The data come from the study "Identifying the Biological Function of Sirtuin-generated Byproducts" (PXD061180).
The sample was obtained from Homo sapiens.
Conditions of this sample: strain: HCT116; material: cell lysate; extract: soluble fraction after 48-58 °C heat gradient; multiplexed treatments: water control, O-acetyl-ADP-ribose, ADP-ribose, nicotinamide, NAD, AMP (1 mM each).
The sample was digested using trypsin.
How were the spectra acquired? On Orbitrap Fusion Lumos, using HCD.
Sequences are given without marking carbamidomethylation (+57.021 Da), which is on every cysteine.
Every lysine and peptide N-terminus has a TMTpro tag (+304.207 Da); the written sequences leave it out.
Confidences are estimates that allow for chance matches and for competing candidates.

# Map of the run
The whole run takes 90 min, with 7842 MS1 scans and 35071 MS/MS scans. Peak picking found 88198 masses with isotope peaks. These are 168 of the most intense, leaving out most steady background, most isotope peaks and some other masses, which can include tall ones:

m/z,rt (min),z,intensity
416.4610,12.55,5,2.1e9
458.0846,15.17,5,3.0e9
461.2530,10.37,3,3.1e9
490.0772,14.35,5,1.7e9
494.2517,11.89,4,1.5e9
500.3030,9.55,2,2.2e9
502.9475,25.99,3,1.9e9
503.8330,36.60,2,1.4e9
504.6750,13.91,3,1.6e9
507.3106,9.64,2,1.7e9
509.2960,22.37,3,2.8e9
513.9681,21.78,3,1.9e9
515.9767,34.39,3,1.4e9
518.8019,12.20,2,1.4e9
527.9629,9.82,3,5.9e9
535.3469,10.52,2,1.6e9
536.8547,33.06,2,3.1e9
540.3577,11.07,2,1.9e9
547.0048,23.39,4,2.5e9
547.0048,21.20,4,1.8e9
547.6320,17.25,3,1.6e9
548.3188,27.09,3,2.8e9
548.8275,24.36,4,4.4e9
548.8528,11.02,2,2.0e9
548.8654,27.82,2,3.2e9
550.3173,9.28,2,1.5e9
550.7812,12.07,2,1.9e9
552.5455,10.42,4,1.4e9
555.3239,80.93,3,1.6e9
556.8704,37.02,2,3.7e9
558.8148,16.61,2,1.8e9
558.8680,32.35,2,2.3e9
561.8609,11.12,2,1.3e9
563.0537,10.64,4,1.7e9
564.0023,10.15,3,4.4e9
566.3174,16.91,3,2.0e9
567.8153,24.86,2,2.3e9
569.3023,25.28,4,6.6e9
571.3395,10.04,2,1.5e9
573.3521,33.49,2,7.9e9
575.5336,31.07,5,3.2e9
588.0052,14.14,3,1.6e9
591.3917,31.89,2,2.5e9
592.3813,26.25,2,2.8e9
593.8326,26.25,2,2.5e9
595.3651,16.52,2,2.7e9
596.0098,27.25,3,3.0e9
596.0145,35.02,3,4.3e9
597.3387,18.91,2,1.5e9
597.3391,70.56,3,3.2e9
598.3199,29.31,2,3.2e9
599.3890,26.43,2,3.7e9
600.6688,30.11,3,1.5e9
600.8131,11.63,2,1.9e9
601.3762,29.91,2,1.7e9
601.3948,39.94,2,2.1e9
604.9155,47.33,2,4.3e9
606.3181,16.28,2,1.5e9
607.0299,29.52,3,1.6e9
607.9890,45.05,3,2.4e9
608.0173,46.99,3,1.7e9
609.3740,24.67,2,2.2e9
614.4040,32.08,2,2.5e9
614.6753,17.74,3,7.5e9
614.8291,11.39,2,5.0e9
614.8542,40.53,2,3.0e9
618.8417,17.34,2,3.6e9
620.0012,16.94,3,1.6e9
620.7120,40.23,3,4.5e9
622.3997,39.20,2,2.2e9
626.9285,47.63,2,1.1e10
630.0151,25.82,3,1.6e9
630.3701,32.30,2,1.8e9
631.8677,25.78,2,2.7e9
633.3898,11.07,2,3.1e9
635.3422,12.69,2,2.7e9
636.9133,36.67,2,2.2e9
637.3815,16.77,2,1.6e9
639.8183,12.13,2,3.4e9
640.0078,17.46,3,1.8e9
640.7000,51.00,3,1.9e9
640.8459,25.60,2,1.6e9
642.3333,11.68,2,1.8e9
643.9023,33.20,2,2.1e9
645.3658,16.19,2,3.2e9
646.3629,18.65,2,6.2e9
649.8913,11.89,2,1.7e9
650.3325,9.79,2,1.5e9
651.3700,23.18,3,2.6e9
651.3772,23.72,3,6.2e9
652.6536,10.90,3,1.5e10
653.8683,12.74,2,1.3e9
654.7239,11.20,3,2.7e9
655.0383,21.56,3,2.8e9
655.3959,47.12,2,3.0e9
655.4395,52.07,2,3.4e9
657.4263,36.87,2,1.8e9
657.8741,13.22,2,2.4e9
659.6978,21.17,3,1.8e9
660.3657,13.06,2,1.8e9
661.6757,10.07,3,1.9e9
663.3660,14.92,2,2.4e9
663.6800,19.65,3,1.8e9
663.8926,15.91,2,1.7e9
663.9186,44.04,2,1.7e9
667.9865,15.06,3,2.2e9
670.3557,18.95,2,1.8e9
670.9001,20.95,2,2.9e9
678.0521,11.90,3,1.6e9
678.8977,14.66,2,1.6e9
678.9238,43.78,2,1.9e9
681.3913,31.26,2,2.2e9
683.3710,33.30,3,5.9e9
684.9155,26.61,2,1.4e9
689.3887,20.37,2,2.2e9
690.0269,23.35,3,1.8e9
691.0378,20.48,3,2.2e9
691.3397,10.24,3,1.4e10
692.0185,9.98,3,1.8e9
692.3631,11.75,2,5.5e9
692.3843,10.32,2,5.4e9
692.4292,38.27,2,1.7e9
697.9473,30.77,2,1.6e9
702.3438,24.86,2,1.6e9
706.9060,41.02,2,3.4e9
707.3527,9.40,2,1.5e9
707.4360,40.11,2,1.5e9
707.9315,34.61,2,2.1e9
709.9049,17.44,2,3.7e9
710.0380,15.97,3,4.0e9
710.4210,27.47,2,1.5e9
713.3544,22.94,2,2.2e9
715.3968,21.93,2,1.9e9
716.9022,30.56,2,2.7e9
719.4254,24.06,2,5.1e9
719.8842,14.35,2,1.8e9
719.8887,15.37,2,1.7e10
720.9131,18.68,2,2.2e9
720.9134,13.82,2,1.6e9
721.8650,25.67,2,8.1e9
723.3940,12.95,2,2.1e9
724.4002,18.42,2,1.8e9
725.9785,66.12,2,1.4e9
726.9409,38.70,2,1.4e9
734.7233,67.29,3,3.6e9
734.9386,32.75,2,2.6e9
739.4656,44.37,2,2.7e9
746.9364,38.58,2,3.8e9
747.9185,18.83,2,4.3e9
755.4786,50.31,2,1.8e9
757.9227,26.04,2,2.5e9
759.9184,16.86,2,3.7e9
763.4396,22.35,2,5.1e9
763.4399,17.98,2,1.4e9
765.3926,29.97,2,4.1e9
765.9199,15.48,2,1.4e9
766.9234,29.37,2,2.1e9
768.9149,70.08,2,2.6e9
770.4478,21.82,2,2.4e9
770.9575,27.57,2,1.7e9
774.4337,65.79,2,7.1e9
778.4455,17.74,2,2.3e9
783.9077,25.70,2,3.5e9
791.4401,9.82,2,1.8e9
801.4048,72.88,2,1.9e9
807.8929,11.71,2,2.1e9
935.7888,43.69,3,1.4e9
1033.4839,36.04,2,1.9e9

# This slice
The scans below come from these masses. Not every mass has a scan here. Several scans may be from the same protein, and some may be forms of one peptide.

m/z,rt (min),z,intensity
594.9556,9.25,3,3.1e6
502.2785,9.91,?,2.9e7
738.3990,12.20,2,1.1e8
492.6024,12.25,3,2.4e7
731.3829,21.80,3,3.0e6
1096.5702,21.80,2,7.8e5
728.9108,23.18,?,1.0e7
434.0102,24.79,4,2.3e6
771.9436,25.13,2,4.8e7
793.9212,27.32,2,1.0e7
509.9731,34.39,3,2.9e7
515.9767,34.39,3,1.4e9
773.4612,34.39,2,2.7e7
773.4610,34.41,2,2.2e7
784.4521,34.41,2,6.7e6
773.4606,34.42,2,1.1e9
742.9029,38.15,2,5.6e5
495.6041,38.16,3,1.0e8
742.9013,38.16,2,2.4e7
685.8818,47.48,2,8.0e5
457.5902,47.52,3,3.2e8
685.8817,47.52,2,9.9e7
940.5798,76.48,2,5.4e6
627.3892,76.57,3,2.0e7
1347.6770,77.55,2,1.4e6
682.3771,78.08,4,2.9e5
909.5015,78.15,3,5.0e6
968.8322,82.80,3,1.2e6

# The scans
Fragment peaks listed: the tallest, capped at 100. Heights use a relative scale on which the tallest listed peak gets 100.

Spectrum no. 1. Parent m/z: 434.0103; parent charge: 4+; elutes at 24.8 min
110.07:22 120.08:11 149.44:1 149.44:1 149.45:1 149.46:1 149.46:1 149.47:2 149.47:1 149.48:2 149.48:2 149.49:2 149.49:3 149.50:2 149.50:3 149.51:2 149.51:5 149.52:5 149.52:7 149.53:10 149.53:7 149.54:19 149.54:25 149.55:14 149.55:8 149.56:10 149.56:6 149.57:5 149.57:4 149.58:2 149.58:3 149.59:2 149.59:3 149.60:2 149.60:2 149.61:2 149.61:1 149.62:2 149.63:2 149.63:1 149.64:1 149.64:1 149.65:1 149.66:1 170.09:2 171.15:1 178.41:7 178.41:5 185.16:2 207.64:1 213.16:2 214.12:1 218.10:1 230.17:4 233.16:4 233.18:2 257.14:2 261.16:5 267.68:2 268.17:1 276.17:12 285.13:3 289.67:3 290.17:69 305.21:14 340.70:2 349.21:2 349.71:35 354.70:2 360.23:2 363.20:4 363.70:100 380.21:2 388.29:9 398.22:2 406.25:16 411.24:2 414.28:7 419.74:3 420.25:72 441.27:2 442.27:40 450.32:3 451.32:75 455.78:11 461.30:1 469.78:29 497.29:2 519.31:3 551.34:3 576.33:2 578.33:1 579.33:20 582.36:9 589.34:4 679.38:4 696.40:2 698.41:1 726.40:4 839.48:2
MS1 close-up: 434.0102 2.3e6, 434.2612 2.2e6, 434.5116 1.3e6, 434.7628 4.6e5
Peptide call: HHFLVVNMK 0.99
Fragment matches: 363.70 = b3++, 451.32 = y1, 420.25 = b4++, 290.17 = b2++, 442.27 = b1, 469.78 = b5++, 110.07 = immonium H, 579.33 = b2, 305.21 = cleaved tag, 120.08 = immonium F, 582.36 = y2, 414.28 = a1, 261.16 = internal FL, 233.16 = internal FL-CO, 726.40 = b3, 679.38 = y3-NH3, 519.31 = b6++, 551.34 = a2, 285.13 = internal HF, 185.16 = internal LV-CO, 257.14 = internal HF-CO, 839.48 = b4, 398.22 = internal HFL, 354.70 = b3-H2O++, 696.40 = y3, 213.16 = internal LV, 497.29 = internal HFLV, 576.33 = b7++, 411.24 = b4-H2O++, 360.23 = internal FLV, 214.12 = internal VN, 698.41 = a3

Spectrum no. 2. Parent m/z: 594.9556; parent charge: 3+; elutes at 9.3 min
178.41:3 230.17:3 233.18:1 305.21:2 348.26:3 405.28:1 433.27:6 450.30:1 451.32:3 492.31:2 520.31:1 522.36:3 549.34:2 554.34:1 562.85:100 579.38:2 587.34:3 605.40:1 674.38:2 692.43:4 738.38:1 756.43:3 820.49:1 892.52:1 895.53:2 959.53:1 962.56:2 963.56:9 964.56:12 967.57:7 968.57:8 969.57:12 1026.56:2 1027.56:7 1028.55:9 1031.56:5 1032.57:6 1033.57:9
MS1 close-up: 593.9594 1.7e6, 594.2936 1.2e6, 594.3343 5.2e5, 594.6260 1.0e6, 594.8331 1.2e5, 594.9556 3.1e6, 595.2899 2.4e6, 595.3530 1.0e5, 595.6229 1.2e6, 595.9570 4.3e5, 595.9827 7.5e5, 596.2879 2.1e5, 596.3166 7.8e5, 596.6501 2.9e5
Peptide call: M(+15.99)NDSM(+15.99)DTSNK 0.60
Fragment matches: 451.32 = y1, 305.21 = cleaved tag

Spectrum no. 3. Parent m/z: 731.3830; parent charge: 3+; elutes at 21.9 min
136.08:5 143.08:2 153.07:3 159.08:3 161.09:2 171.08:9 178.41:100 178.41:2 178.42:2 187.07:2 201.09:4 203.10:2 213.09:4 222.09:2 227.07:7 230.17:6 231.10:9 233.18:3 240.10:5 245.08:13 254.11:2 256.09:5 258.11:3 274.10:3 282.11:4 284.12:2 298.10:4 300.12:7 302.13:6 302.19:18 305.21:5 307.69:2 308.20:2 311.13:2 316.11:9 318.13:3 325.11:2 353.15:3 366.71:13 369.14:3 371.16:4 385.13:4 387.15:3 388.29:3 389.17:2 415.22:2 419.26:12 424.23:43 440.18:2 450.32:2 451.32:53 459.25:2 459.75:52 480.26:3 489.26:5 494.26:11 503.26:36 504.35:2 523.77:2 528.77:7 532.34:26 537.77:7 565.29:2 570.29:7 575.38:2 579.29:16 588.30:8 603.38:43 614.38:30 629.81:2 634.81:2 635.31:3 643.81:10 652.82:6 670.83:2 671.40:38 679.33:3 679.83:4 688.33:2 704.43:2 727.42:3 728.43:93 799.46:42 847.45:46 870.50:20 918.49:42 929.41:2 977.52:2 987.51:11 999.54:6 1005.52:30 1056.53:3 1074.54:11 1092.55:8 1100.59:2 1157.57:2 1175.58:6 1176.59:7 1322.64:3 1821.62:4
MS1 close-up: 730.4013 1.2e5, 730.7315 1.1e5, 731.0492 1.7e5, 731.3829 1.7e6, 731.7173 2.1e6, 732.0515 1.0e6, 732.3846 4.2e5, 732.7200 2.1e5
Peptide call: NLAEDASSTEAAGGYK 0.99
Fragment matches: 728.43 = y4, 451.32 = y1, 847.45 = b5, 603.38 = b3, 918.49 = b6, 799.46 = y5, 671.40 = y3, 1005.52 = b7, 614.38 = y2, 532.34 = b2, 870.50 = y6, 245.08 = internal ED, 419.26 = b1, 987.51 = b7-H2O, 1074.54 = b8-H2O, 316.11 = internal AED, 231.10 = internal TE, 1092.55 = b8, 300.12 = internal STE-H2O, 1176.59 = b9-H2O isotope, 227.07 = internal ED-H2O, 999.54 = y7, 302.13 = internal TEA, 1175.58 = b9-H2O, 136.08 = immonium Y, 305.21 = cleaved tag, 256.09 = internal DAS-H2O, 201.09 = internal AE, 298.10 = internal AED-H2O, 213.09 = internal TE-H2O, 387.15 = internal AEDA, 1322.64 = b10, 274.10 = internal DAS, 159.08 = internal AS, 318.13 = internal STE, 977.52 = a7, 284.12 = internal TEA-H2O, 203.10 = internal TE-CO, 504.35 = a2, 187.07 = internal DA, 1100.59 = y8, 307.69 = y2++, 575.38 = a3, 389.17 = internal STEA, 143.08 = internal AA

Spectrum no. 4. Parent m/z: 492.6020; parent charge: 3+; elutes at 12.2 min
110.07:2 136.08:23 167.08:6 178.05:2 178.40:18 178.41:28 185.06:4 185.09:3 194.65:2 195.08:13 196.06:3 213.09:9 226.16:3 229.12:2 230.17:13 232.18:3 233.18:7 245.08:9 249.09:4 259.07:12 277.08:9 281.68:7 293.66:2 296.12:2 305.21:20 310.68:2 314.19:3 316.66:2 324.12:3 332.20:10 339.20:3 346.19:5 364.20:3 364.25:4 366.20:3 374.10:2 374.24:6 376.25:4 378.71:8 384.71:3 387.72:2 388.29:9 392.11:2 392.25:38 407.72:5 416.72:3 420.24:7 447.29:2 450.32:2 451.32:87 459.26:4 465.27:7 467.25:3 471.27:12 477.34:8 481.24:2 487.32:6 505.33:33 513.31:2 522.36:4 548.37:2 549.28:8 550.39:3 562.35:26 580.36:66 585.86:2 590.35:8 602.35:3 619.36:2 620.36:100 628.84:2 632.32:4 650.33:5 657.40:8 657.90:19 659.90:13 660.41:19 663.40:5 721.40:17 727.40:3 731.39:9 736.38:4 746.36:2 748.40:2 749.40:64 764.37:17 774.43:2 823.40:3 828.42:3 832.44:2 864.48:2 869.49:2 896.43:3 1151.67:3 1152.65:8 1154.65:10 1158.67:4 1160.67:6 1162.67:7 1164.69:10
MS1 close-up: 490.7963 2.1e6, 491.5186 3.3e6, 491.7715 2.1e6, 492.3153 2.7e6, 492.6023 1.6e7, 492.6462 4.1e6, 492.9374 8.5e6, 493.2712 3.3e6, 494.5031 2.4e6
Peptide call: SLDEM(+15.99)EK 0.99
Fragment matches: 620.36 = b3, 451.32 = y1, 580.36 = y2, 749.40 = b4, 392.25 = b1, 505.33 = b2, 562.35 = y2-H2O, 305.21 = cleaved tag, 721.40 = a4, 471.27 = parent-CH4SO+++, 259.07 = internal EM(+15.99)-H2O, 332.20 = y3-CH4SO++, 277.08 = internal EM(+15.99), 245.08 = internal DE, 731.39 = b4-H2O, 477.34 = a2, 281.68 = y2-H2O++, 487.32 = b2-H2O, 663.40 = y3-CH4SO, 249.09 = internal EM(+15.99)-CO, 364.25 = a1, 226.16 = y1++, 727.40 = y3, 364.20 = y3++, 896.43 = b5, 602.35 = b3-H2O, 832.44 = b5-CH4SO, 374.10 = internal DEM(+15.99)-H2O, 229.12 = internal LD, 392.11 = internal DEM(+15.99)

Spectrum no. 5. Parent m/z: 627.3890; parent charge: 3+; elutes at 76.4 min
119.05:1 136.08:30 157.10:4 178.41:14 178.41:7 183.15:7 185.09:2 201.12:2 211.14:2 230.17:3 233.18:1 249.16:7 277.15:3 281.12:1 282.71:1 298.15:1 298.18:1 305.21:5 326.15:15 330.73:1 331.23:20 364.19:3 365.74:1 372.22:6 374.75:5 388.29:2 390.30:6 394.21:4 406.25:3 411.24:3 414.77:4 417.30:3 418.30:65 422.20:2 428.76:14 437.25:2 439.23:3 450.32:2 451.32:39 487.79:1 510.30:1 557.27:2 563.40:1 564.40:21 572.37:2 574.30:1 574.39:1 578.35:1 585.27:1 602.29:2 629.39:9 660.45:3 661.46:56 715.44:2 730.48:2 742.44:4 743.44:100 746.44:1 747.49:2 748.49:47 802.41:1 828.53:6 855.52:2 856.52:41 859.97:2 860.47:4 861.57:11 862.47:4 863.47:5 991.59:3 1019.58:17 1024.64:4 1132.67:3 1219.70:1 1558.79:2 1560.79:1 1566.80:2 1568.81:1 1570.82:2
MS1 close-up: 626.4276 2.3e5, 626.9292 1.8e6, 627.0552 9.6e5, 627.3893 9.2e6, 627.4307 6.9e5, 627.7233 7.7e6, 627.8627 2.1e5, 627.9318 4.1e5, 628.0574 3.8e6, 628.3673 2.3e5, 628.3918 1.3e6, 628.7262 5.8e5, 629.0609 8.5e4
Peptide call: IPGGNIYISPLK 0.99
Fragment matches: 743.44 = b5, 418.30 = b1, 661.46 = y3, 748.49 = y4, 856.52 = b6, 451.32 = y1, 136.08 = immonium Y, 564.40 = y2, 331.23 = y3++, 1019.58 = b7, 326.15 = internal PGGN, 861.57 = y5, 629.39 = b4, 183.15 = internal PL-CO, 249.16 = internal IY-CO, 390.30 = a1, 828.53 = a6, 374.75 = y4++, 305.21 = cleaved tag, 1024.64 = y6, 157.10 = internal SP-CO, 277.15 = internal IY, 364.19 = internal YIS, 1132.67 = b8, 991.59 = a7, 439.23 = internal PGGNI, 201.12 = internal IS, 715.44 = a5, 185.09 = internal SP, 602.29 = internal PGGNIY, 572.37 = b3, 211.14 = internal PL, 730.48 = y4-H2O, 1219.70 = b9, 282.71 = y2++, 365.74 = y4-H2O++, 298.18 = internal ISP

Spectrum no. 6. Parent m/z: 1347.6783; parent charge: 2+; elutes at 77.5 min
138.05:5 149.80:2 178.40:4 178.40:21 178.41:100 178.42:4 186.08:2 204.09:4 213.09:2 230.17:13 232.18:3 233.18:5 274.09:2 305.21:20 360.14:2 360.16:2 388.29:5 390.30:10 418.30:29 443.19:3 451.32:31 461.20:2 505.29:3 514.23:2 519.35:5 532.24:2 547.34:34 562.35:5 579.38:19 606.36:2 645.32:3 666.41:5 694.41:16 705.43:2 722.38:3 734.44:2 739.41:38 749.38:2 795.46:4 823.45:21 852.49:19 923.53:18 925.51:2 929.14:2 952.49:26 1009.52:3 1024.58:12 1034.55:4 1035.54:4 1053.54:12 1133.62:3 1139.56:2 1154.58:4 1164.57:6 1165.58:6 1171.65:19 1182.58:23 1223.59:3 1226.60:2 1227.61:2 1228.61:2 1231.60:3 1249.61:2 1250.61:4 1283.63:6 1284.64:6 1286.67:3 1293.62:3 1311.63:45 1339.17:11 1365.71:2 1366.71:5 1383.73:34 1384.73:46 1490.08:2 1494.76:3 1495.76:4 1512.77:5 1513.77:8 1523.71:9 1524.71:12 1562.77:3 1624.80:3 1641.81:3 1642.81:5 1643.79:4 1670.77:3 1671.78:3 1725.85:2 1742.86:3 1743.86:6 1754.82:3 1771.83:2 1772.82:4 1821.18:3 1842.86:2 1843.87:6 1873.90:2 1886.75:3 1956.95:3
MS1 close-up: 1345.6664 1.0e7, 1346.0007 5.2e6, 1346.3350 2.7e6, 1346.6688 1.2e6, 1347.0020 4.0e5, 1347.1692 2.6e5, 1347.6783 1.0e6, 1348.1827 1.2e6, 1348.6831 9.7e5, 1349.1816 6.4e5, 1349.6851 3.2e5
Peptide call: LEFEETEEPDFTALCQK 0.99
Fragment matches: 1384.73 = y9 isotope, 1311.63 = b8, 739.41 = y3, 547.34 = b2, 1383.73 = y9, 451.32 = y1, 418.30 = b1, 952.49 = b5, 1182.58 = b7, 823.45 = b4, 305.21 = cleaved tag, 852.49 = y4, 1171.65 = y7, 579.38 = y2, 923.53 = y5, 694.41 = b3, 1524.71 = b10 isotope, 1053.54 = b6, 1024.58 = y6, 1339.17 = parent-NH3++, 390.30 = a1, 1523.71 = b10, 1513.77 = y10 isotope, 1165.58 = b7-H2O isotope, 1284.64 = a8 isotope, 1743.86 = y12 isotope, 1283.63 = a8, 1164.57 = b7-H2O, 1642.81 = y11 isotope, 519.35 = a2, 1512.77 = y10, 1366.71 = y9-NH3, 562.35 = y2-NH3, 666.41 = a3, 1154.58 = a7, 1035.54 = b6-H2O, 1495.76 = y10-H2O isotope, 1772.82 = b12 isotope, 795.46 = a4, 1494.76 = y10-H2O, 1742.86 = y12, 1671.78 = b11 isotope, 722.38 = y3-NH3, 1286.67 = y8, 645.32 = internal PDFTAL, 1293.62 = b8-H2O, 1641.81 = y11, 1670.77 = b11, 213.09 = internal PD, 1365.71 = y9-H2O, 1771.83 = b12, 360.16 = internal PDF, 532.24 = internal PDFTA, 1842.86 = b13, 360.14 = internal EET, 461.20 = internal PDFT
Likely co-fragmented peptide: GPFVEAEVPDVDLECPDAK (2+, m/z 1348.19): 606.36 = b3, 705.43 = b4, 734.44 = y4, 1034.55 = b7, 1133.62 = b8, 1562.77 = y11

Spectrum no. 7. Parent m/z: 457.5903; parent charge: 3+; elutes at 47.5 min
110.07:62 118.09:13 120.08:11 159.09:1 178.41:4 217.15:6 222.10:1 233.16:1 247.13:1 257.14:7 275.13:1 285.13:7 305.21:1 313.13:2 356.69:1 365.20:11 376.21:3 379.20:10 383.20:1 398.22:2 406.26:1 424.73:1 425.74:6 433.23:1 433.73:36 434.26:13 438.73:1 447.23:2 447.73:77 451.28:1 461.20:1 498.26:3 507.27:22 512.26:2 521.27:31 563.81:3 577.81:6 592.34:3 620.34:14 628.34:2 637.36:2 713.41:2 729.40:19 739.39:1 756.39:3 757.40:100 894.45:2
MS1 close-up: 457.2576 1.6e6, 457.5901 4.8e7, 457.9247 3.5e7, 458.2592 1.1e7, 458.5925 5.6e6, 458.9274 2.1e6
Peptide call: EWHHFLVV 0.99
Fragment matches: 757.40 = b3, 447.73 = b4++, 110.07 = immonium H, 521.27 = b5++, 729.40 = a3, 620.34 = b2, 118.09 = y1, 434.26 = b1, 120.08 = immonium F, 379.20 = b3++, 285.13 = internal HF, 257.14 = internal HF-CO, 217.15 = y2, 577.81 = b6++, 592.34 = a2, 894.45 = b4, 398.22 = internal HFL, 512.26 = b5-H2O++, 438.73 = b4-H2O++, 275.13 = internal HH, 406.26 = a1, 461.20 = internal WHH, 305.21 = cleaved tag, 159.09 = immonium W, 739.39 = b3-H2O, 247.13 = internal HH-CO

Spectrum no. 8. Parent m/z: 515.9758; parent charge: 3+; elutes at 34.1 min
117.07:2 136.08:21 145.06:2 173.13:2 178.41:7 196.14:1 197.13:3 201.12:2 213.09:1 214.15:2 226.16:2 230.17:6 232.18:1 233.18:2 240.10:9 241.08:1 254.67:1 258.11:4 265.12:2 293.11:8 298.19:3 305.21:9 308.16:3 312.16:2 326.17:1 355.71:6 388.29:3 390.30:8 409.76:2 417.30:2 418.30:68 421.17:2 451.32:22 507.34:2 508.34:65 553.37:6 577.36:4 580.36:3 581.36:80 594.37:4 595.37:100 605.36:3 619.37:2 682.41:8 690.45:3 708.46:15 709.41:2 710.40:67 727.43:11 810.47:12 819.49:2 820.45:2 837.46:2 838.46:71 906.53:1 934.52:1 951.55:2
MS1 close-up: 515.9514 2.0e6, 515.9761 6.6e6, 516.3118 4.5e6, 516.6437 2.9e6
Peptide call: LYEQLSGK 0.99
Fragment matches: 595.37 = y3, 581.36 = b2, 838.46 = b4, 418.30 = b1, 710.40 = b3, 508.34 = y2, 451.32 = y1, 136.08 = immonium Y, 708.46 = y4, 810.47 = a4, 240.10 = internal EQ-H2O, 305.21 = cleaved tag, 682.41 = a3, 390.30 = a1, 293.11 = internal YE, 553.37 = a2, 577.36 = y3-H2O, 258.11 = internal EQ, 298.19 = y3++, 690.45 = y4-H2O, 201.12 = internal LS, 173.13 = internal LS-CO, 226.16 = y1++, 145.06 = internal SG, 265.12 = internal YE-CO, 409.76 = y5-H2O++, 951.55 = b5, 117.07 = internal SG-CO, 819.49 = y5-NH3, 820.45 = b4-H2O, 421.17 = internal YEQ, 934.52 = b5-NH3, 254.67 = y2++

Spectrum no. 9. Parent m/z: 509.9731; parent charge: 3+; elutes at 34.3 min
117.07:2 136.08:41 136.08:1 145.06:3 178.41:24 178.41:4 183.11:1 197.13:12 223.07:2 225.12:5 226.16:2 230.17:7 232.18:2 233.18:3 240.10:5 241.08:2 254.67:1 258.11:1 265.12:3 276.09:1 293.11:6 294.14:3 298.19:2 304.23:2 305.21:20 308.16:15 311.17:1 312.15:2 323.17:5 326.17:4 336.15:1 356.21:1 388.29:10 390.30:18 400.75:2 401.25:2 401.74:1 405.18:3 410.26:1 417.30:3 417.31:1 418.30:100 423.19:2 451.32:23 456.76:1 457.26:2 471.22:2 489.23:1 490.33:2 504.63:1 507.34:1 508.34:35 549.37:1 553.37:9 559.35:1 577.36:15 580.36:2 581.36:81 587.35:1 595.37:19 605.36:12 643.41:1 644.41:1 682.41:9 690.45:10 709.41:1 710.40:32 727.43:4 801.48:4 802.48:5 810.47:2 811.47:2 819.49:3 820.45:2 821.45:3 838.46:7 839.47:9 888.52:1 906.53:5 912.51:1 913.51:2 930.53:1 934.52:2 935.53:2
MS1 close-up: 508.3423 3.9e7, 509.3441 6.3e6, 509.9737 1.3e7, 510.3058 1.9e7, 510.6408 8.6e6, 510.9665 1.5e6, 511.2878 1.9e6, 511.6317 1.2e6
Peptide call: none found

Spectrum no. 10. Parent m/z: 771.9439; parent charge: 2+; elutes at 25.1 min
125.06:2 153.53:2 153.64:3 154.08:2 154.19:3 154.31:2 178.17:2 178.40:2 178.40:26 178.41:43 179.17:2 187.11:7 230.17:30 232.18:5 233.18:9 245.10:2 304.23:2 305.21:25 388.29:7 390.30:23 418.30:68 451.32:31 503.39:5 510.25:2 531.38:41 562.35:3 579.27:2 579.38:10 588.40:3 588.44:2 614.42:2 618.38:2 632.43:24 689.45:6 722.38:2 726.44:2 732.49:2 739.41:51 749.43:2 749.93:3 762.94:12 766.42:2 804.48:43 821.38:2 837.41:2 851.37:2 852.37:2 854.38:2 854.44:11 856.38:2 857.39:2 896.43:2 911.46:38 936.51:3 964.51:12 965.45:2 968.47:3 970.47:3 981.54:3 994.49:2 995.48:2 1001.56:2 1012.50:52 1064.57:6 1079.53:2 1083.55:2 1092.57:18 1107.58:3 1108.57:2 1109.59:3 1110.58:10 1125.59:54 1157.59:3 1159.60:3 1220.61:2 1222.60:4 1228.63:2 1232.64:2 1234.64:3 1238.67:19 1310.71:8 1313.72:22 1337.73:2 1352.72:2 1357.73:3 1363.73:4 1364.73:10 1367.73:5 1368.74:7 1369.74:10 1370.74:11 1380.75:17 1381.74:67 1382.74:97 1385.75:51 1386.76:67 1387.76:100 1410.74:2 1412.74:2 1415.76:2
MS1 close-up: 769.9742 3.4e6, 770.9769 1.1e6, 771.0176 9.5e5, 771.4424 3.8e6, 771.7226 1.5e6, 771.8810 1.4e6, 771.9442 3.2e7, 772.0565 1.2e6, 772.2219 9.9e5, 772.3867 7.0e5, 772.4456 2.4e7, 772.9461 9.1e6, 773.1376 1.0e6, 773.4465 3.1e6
Peptide call: LLTGDCQK 0.99
Fragment matches: 418.30 = b1, 1125.59 = y7, 1012.50 = y6, 739.41 = y3, 804.48 = b5, 531.38 = b2, 911.46 = y5, 451.32 = y1, 305.21 = cleaved tag, 632.43 = b3, 390.30 = a1, 1092.57 = b7, 762.94 = parent-H2O++, 964.51 = b6, 854.44 = y4, 579.38 = y2, 689.45 = b4, 1064.57 = a7, 503.39 = a2, 936.51 = a6, 562.35 = y2-NH3, 1107.58 = y7-H2O, 722.38 = y3-NH3, 994.49 = y6-H2O, 1108.57 = y7-NH3, 837.41 = y4-NH3, 614.42 = b3-H2O, 995.48 = y6-NH3

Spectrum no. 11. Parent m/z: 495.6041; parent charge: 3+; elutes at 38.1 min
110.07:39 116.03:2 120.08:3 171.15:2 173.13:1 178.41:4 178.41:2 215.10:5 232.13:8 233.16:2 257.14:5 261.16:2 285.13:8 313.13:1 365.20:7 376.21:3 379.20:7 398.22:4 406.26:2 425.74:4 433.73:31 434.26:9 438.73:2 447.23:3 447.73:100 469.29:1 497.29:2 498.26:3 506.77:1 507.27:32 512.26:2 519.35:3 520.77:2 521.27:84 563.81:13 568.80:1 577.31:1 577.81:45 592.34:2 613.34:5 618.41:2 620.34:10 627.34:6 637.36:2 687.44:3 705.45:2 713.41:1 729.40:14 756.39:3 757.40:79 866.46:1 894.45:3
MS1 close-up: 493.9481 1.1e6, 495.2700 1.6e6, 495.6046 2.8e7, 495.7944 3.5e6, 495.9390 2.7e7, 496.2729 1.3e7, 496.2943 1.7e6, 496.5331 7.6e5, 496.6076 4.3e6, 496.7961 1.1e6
Against scan 7, this peptide measures about 114.04 Da heavier. Recurring here: that scan's b1, b2, b3, b3++, b4, b4++, b5++ and b6++. Moved by the same mass: scan 7's y1 to 232.13 (y2 here).
Peptide call: EWHHFLVVN 0.99
Fragment matches: 447.73 = b4++, 521.27 = b5++, 757.40 = b3, 577.81 = b6++, 110.07 = immonium H, 729.40 = a3, 620.34 = b2, 434.26 = b1, 232.13 = y2, 285.13 = internal HF, 379.20 = b3++, 627.34 = b7++, 215.10 = y2-NH3, 257.14 = internal HF-CO, 398.22 = internal HFL, 120.08 = immonium F, 894.45 = b4, 512.26 = b5-H2O++, 406.26 = a1, 233.16 = internal FL-CO, 592.34 = a2, 116.03 = y1-NH3, 261.16 = internal FL, 497.29 = internal HFLV, 438.73 = b4-H2O++, 866.46 = a4, 568.80 = b6-H2O++

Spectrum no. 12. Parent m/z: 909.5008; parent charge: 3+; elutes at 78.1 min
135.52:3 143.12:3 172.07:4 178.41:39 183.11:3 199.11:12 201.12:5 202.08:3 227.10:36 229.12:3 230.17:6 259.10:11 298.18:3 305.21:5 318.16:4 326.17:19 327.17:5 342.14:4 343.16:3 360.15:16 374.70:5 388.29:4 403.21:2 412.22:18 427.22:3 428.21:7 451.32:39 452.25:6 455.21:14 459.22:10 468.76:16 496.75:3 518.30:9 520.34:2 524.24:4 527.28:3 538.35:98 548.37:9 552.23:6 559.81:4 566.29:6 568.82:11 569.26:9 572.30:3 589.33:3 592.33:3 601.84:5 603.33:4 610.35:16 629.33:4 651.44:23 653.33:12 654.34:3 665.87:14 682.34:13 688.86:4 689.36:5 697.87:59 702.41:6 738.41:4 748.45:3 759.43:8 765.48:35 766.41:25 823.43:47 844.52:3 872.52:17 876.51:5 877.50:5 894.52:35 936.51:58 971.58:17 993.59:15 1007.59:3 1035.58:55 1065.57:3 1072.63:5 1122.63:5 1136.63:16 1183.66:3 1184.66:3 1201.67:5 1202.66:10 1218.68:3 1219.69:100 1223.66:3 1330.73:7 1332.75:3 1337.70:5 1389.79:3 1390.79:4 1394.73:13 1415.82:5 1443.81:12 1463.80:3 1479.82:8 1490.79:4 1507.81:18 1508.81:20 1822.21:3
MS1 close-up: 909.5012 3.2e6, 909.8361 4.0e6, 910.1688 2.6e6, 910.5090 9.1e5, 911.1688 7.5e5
Peptide call: M(+15.99)NSLGLVTSNGLPEVENLSK 0.99
Fragment matches: 1219.69 = y8, 538.35 = y2, 936.51 = b6, 1035.58 = b7, 823.43 = b5, 451.32 = y1, 227.10 = internal PE, 894.52 = y5, 765.48 = y4, 766.41 = b4, 651.44 = y3, 1508.81 = b12 isotope, 326.17 = internal PEV, 1507.81 = b12, 872.52 = b6-CH4SO, 971.58 = b7-CH4SO, 360.15 = internal TSNG, 610.35 = y8++, 1136.63 = b8, 993.59 = y6, 455.21 = internal PEVE, 1394.73 = b11, 682.34 = internal PEVENL, 1443.81 = b12-CH4SO, 653.33 = b3, 199.11 = internal PE-CO, 259.10 = internal SNG, 1202.66 = y8-NH3, 569.26 = internal PEVEN, 759.43 = b5-CH4SO, 1479.82 = a12, 1330.73 = b11-CH4SO, 452.25 = b1, 702.41 = b4-CH4SO, 566.29 = b2, 201.12 = internal SL, 1122.63 = y7, 1072.63 = b8-CH4SO, 305.21 = cleaved tag, 876.51 = y5-H2O, 1201.67 = y8-H2O, 877.50 = y5-NH3, 1337.70 = b10, 601.84 = y8-NH3++, 738.41 = a4, 1490.79 = b12-NH3, 1390.79 = y10 isotope, 172.07 = internal NG, 1007.59 = a7, 229.12 = internal EV, 343.16 = internal VEN, 202.08 = internal NS, 1223.66 = b9, 1389.79 = y10, 748.45 = y4-NH3, 183.11 = internal SL-H2O, 589.33 = b3-CH4SO, 520.34 = y2-H2O

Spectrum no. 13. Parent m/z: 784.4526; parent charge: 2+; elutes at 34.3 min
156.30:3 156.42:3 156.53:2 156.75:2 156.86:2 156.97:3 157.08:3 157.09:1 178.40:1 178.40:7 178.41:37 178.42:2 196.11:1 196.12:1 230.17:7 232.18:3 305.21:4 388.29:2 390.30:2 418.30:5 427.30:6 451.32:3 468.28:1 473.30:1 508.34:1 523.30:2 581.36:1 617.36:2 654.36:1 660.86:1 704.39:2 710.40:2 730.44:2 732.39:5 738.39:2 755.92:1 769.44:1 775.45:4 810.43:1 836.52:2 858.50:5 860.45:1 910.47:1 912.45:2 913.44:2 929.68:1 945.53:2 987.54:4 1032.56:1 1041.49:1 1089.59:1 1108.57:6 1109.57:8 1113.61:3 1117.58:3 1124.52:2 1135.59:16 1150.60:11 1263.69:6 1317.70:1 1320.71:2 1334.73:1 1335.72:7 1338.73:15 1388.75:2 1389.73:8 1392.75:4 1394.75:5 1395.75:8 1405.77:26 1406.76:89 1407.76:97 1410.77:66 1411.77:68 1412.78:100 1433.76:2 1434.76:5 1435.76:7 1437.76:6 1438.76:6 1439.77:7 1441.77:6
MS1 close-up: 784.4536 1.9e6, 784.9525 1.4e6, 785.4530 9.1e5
Peptide call: LYEQLSGK + a sodium ion in place of a proton (+21.982 Da) (site open) 0.40
Fragment matches: 1150.60 = y7, 418.30 = b1, 732.39 = b3, 305.21 = cleaved tag, 775.45 = parent-H2O++, 987.54 = y6, 1117.58 = b7, 451.32 = y1, 704.39 = a3, 390.30 = a1, 836.52 = y5, 581.36 = b2, 508.34 = y2, 1089.59 = a7, 860.45 = b4

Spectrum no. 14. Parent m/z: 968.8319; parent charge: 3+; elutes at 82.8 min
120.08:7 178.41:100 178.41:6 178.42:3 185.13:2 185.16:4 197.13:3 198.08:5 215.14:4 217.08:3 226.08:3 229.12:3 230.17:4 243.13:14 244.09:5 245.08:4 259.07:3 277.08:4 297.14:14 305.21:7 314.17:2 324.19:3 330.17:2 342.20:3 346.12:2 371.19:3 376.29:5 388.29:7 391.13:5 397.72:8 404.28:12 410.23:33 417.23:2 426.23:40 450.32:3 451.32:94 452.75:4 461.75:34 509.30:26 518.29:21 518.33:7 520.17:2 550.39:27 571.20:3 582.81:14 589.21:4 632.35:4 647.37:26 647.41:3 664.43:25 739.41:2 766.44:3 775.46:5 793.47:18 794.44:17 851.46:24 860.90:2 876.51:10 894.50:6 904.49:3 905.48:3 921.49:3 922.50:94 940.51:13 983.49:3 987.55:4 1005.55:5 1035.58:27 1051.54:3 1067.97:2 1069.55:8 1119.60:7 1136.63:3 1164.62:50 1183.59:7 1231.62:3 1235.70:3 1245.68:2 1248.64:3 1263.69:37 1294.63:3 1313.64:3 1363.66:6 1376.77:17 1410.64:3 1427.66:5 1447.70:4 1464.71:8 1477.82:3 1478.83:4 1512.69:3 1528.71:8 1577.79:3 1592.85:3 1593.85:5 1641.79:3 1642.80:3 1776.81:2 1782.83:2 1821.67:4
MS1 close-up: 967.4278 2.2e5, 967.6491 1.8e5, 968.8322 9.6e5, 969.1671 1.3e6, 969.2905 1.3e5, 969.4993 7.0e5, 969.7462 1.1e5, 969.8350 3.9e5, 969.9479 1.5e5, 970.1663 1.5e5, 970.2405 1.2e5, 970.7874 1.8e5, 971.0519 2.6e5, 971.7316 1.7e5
Peptide call: VNEFGALEVITDENEM(+15.99)ENVK 0.99
Fragment matches: 922.50 = b6, 451.32 = y1, 1164.62 = b8, 1263.69 = b9, 461.75 = y5-H2O++, 1035.58 = b7, 550.39 = y2, 647.37 = b3, 664.43 = y3, 851.46 = b5, 793.47 = y4, 794.44 = b4, 1376.77 = b10, 243.13 = internal LE, 940.51 = y5, 404.28 = b1, 876.51 = y5-CH4SO, 1528.71 = y10, 1069.55 = y6, 1464.71 = y10-CH4SO, 305.21 = cleaved tag, 120.08 = immonium F, 518.33 = b2, 1119.60 = y7-CH4SO, 1183.59 = y7, 1363.66 = y9-CH4SO, 894.50 = a6, 775.46 = y4-H2O, 391.13 = internal NEM(+15.99), 1427.66 = y9, 244.09 = internal NE, 1005.55 = y6-CH4SO, 1593.85 = b12 isotope, 376.29 = a1, 277.08 = internal EM(+15.99), 215.14 = internal IT, 1478.83 = b11 isotope, 245.08 = internal DE, 226.08 = internal NE-H2O, 217.08 = internal TD, 1248.64 = y8-CH4SO, 1410.64 = y9-NH3, 1294.63 = y8-H2O, 1136.63 = a8, 647.41 = y3-NH3, 1642.80 = y11 isotope, 905.48 = b6-NH3, 1235.70 = a9, 342.20 = internal LEV, 259.07 = internal EM(+15.99)-H2O, 1477.82 = b11, 1051.54 = y6-H2O, 1577.79 = y11-CH4SO, 904.49 = b6-H2O, 197.13 = internal IT-H2O, 1641.79 = y11, 1592.85 = b12, 766.44 = a4, 371.19 = internal GALE, 229.12 = internal EV, 324.19 = internal LEV-H2O, 983.49 = y14-NH3++, 1245.68 = b9-H2O, 314.17 = internal ALE, 346.12 = internal TDE, 330.17 = internal ITD, 185.13 = internal AL, 520.17 = internal ENEM(+15.99)

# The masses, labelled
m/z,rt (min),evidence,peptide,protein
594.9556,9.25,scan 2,M(+15.99)NDSM(+15.99)DTSNK (uncertain),"RB1, if the peptide is right"
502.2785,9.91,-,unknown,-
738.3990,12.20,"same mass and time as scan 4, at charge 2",SLDEM(+15.99)EK,SFPQ
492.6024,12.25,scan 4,SLDEM(+15.99)EK,SFPQ
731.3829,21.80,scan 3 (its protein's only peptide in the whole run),NLAEDASSTEAAGGYK,ARHGEF11 (rests on one peptide)
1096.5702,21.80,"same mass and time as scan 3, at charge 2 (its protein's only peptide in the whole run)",NLAEDASSTEAAGGYK,ARHGEF11 (rests on one peptide)
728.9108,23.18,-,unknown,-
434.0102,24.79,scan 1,HHFLVVNMK,PEBP1
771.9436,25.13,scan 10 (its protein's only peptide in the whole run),LLTGDCQK,GRWD1 (rests on one peptide)
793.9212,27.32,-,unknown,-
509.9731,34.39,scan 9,unknown,-
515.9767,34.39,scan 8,LYEQLSGK,PEBP1
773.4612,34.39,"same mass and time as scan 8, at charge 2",LYEQLSGK,PEBP1
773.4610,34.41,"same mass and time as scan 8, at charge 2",LYEQLSGK,PEBP1
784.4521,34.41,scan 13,"LYEQLSGK, carrying a sodium ion in place of a proton (+21.982 Da) at an undetermined site (only a guess)","PEBP1, if the peptide is right"
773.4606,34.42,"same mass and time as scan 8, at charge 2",LYEQLSGK,PEBP1
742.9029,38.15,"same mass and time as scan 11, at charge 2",EWHHFLVVN,PEBP1
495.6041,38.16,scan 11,EWHHFLVVN,PEBP1
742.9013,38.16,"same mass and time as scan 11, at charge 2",EWHHFLVVN,PEBP1
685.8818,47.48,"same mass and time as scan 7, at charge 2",EWHHFLVV,PEBP1
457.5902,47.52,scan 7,EWHHFLVV,PEBP1
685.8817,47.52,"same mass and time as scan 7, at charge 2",EWHHFLVV,PEBP1
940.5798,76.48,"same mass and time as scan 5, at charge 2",IPGGNIYISPLK,RB1
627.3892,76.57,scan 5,IPGGNIYISPLK,RB1
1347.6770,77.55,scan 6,LEFEETEEPDFTALCQK,RB1
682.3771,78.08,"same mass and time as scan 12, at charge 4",M(+15.99)NSLGLVTSNGLPEVENLSK,RB1
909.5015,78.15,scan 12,M(+15.99)NSLGLVTSNGLPEVENLSK,RB1
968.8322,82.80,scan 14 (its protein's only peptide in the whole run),VNEFGALEVITDENEM(+15.99)ENVK,L3MBTL3 (rests on one peptide)

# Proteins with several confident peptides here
- Scans 1, 7, 8 and 11: 4 peptides of Phosphatidylethanolamine-binding protein 1 (PEBP1, P30086). These scans cover residues 83-93 and 180-187 of its 187 residues. Scan 13 may belong here too.
- Scans 5, 6 and 12: 3 peptides of Retinoblastoma-associated protein (RB1, P06400). These scans cover residues 47-63, 300-319 and 799-810 of its 928 residues. Scan 2 may belong here too.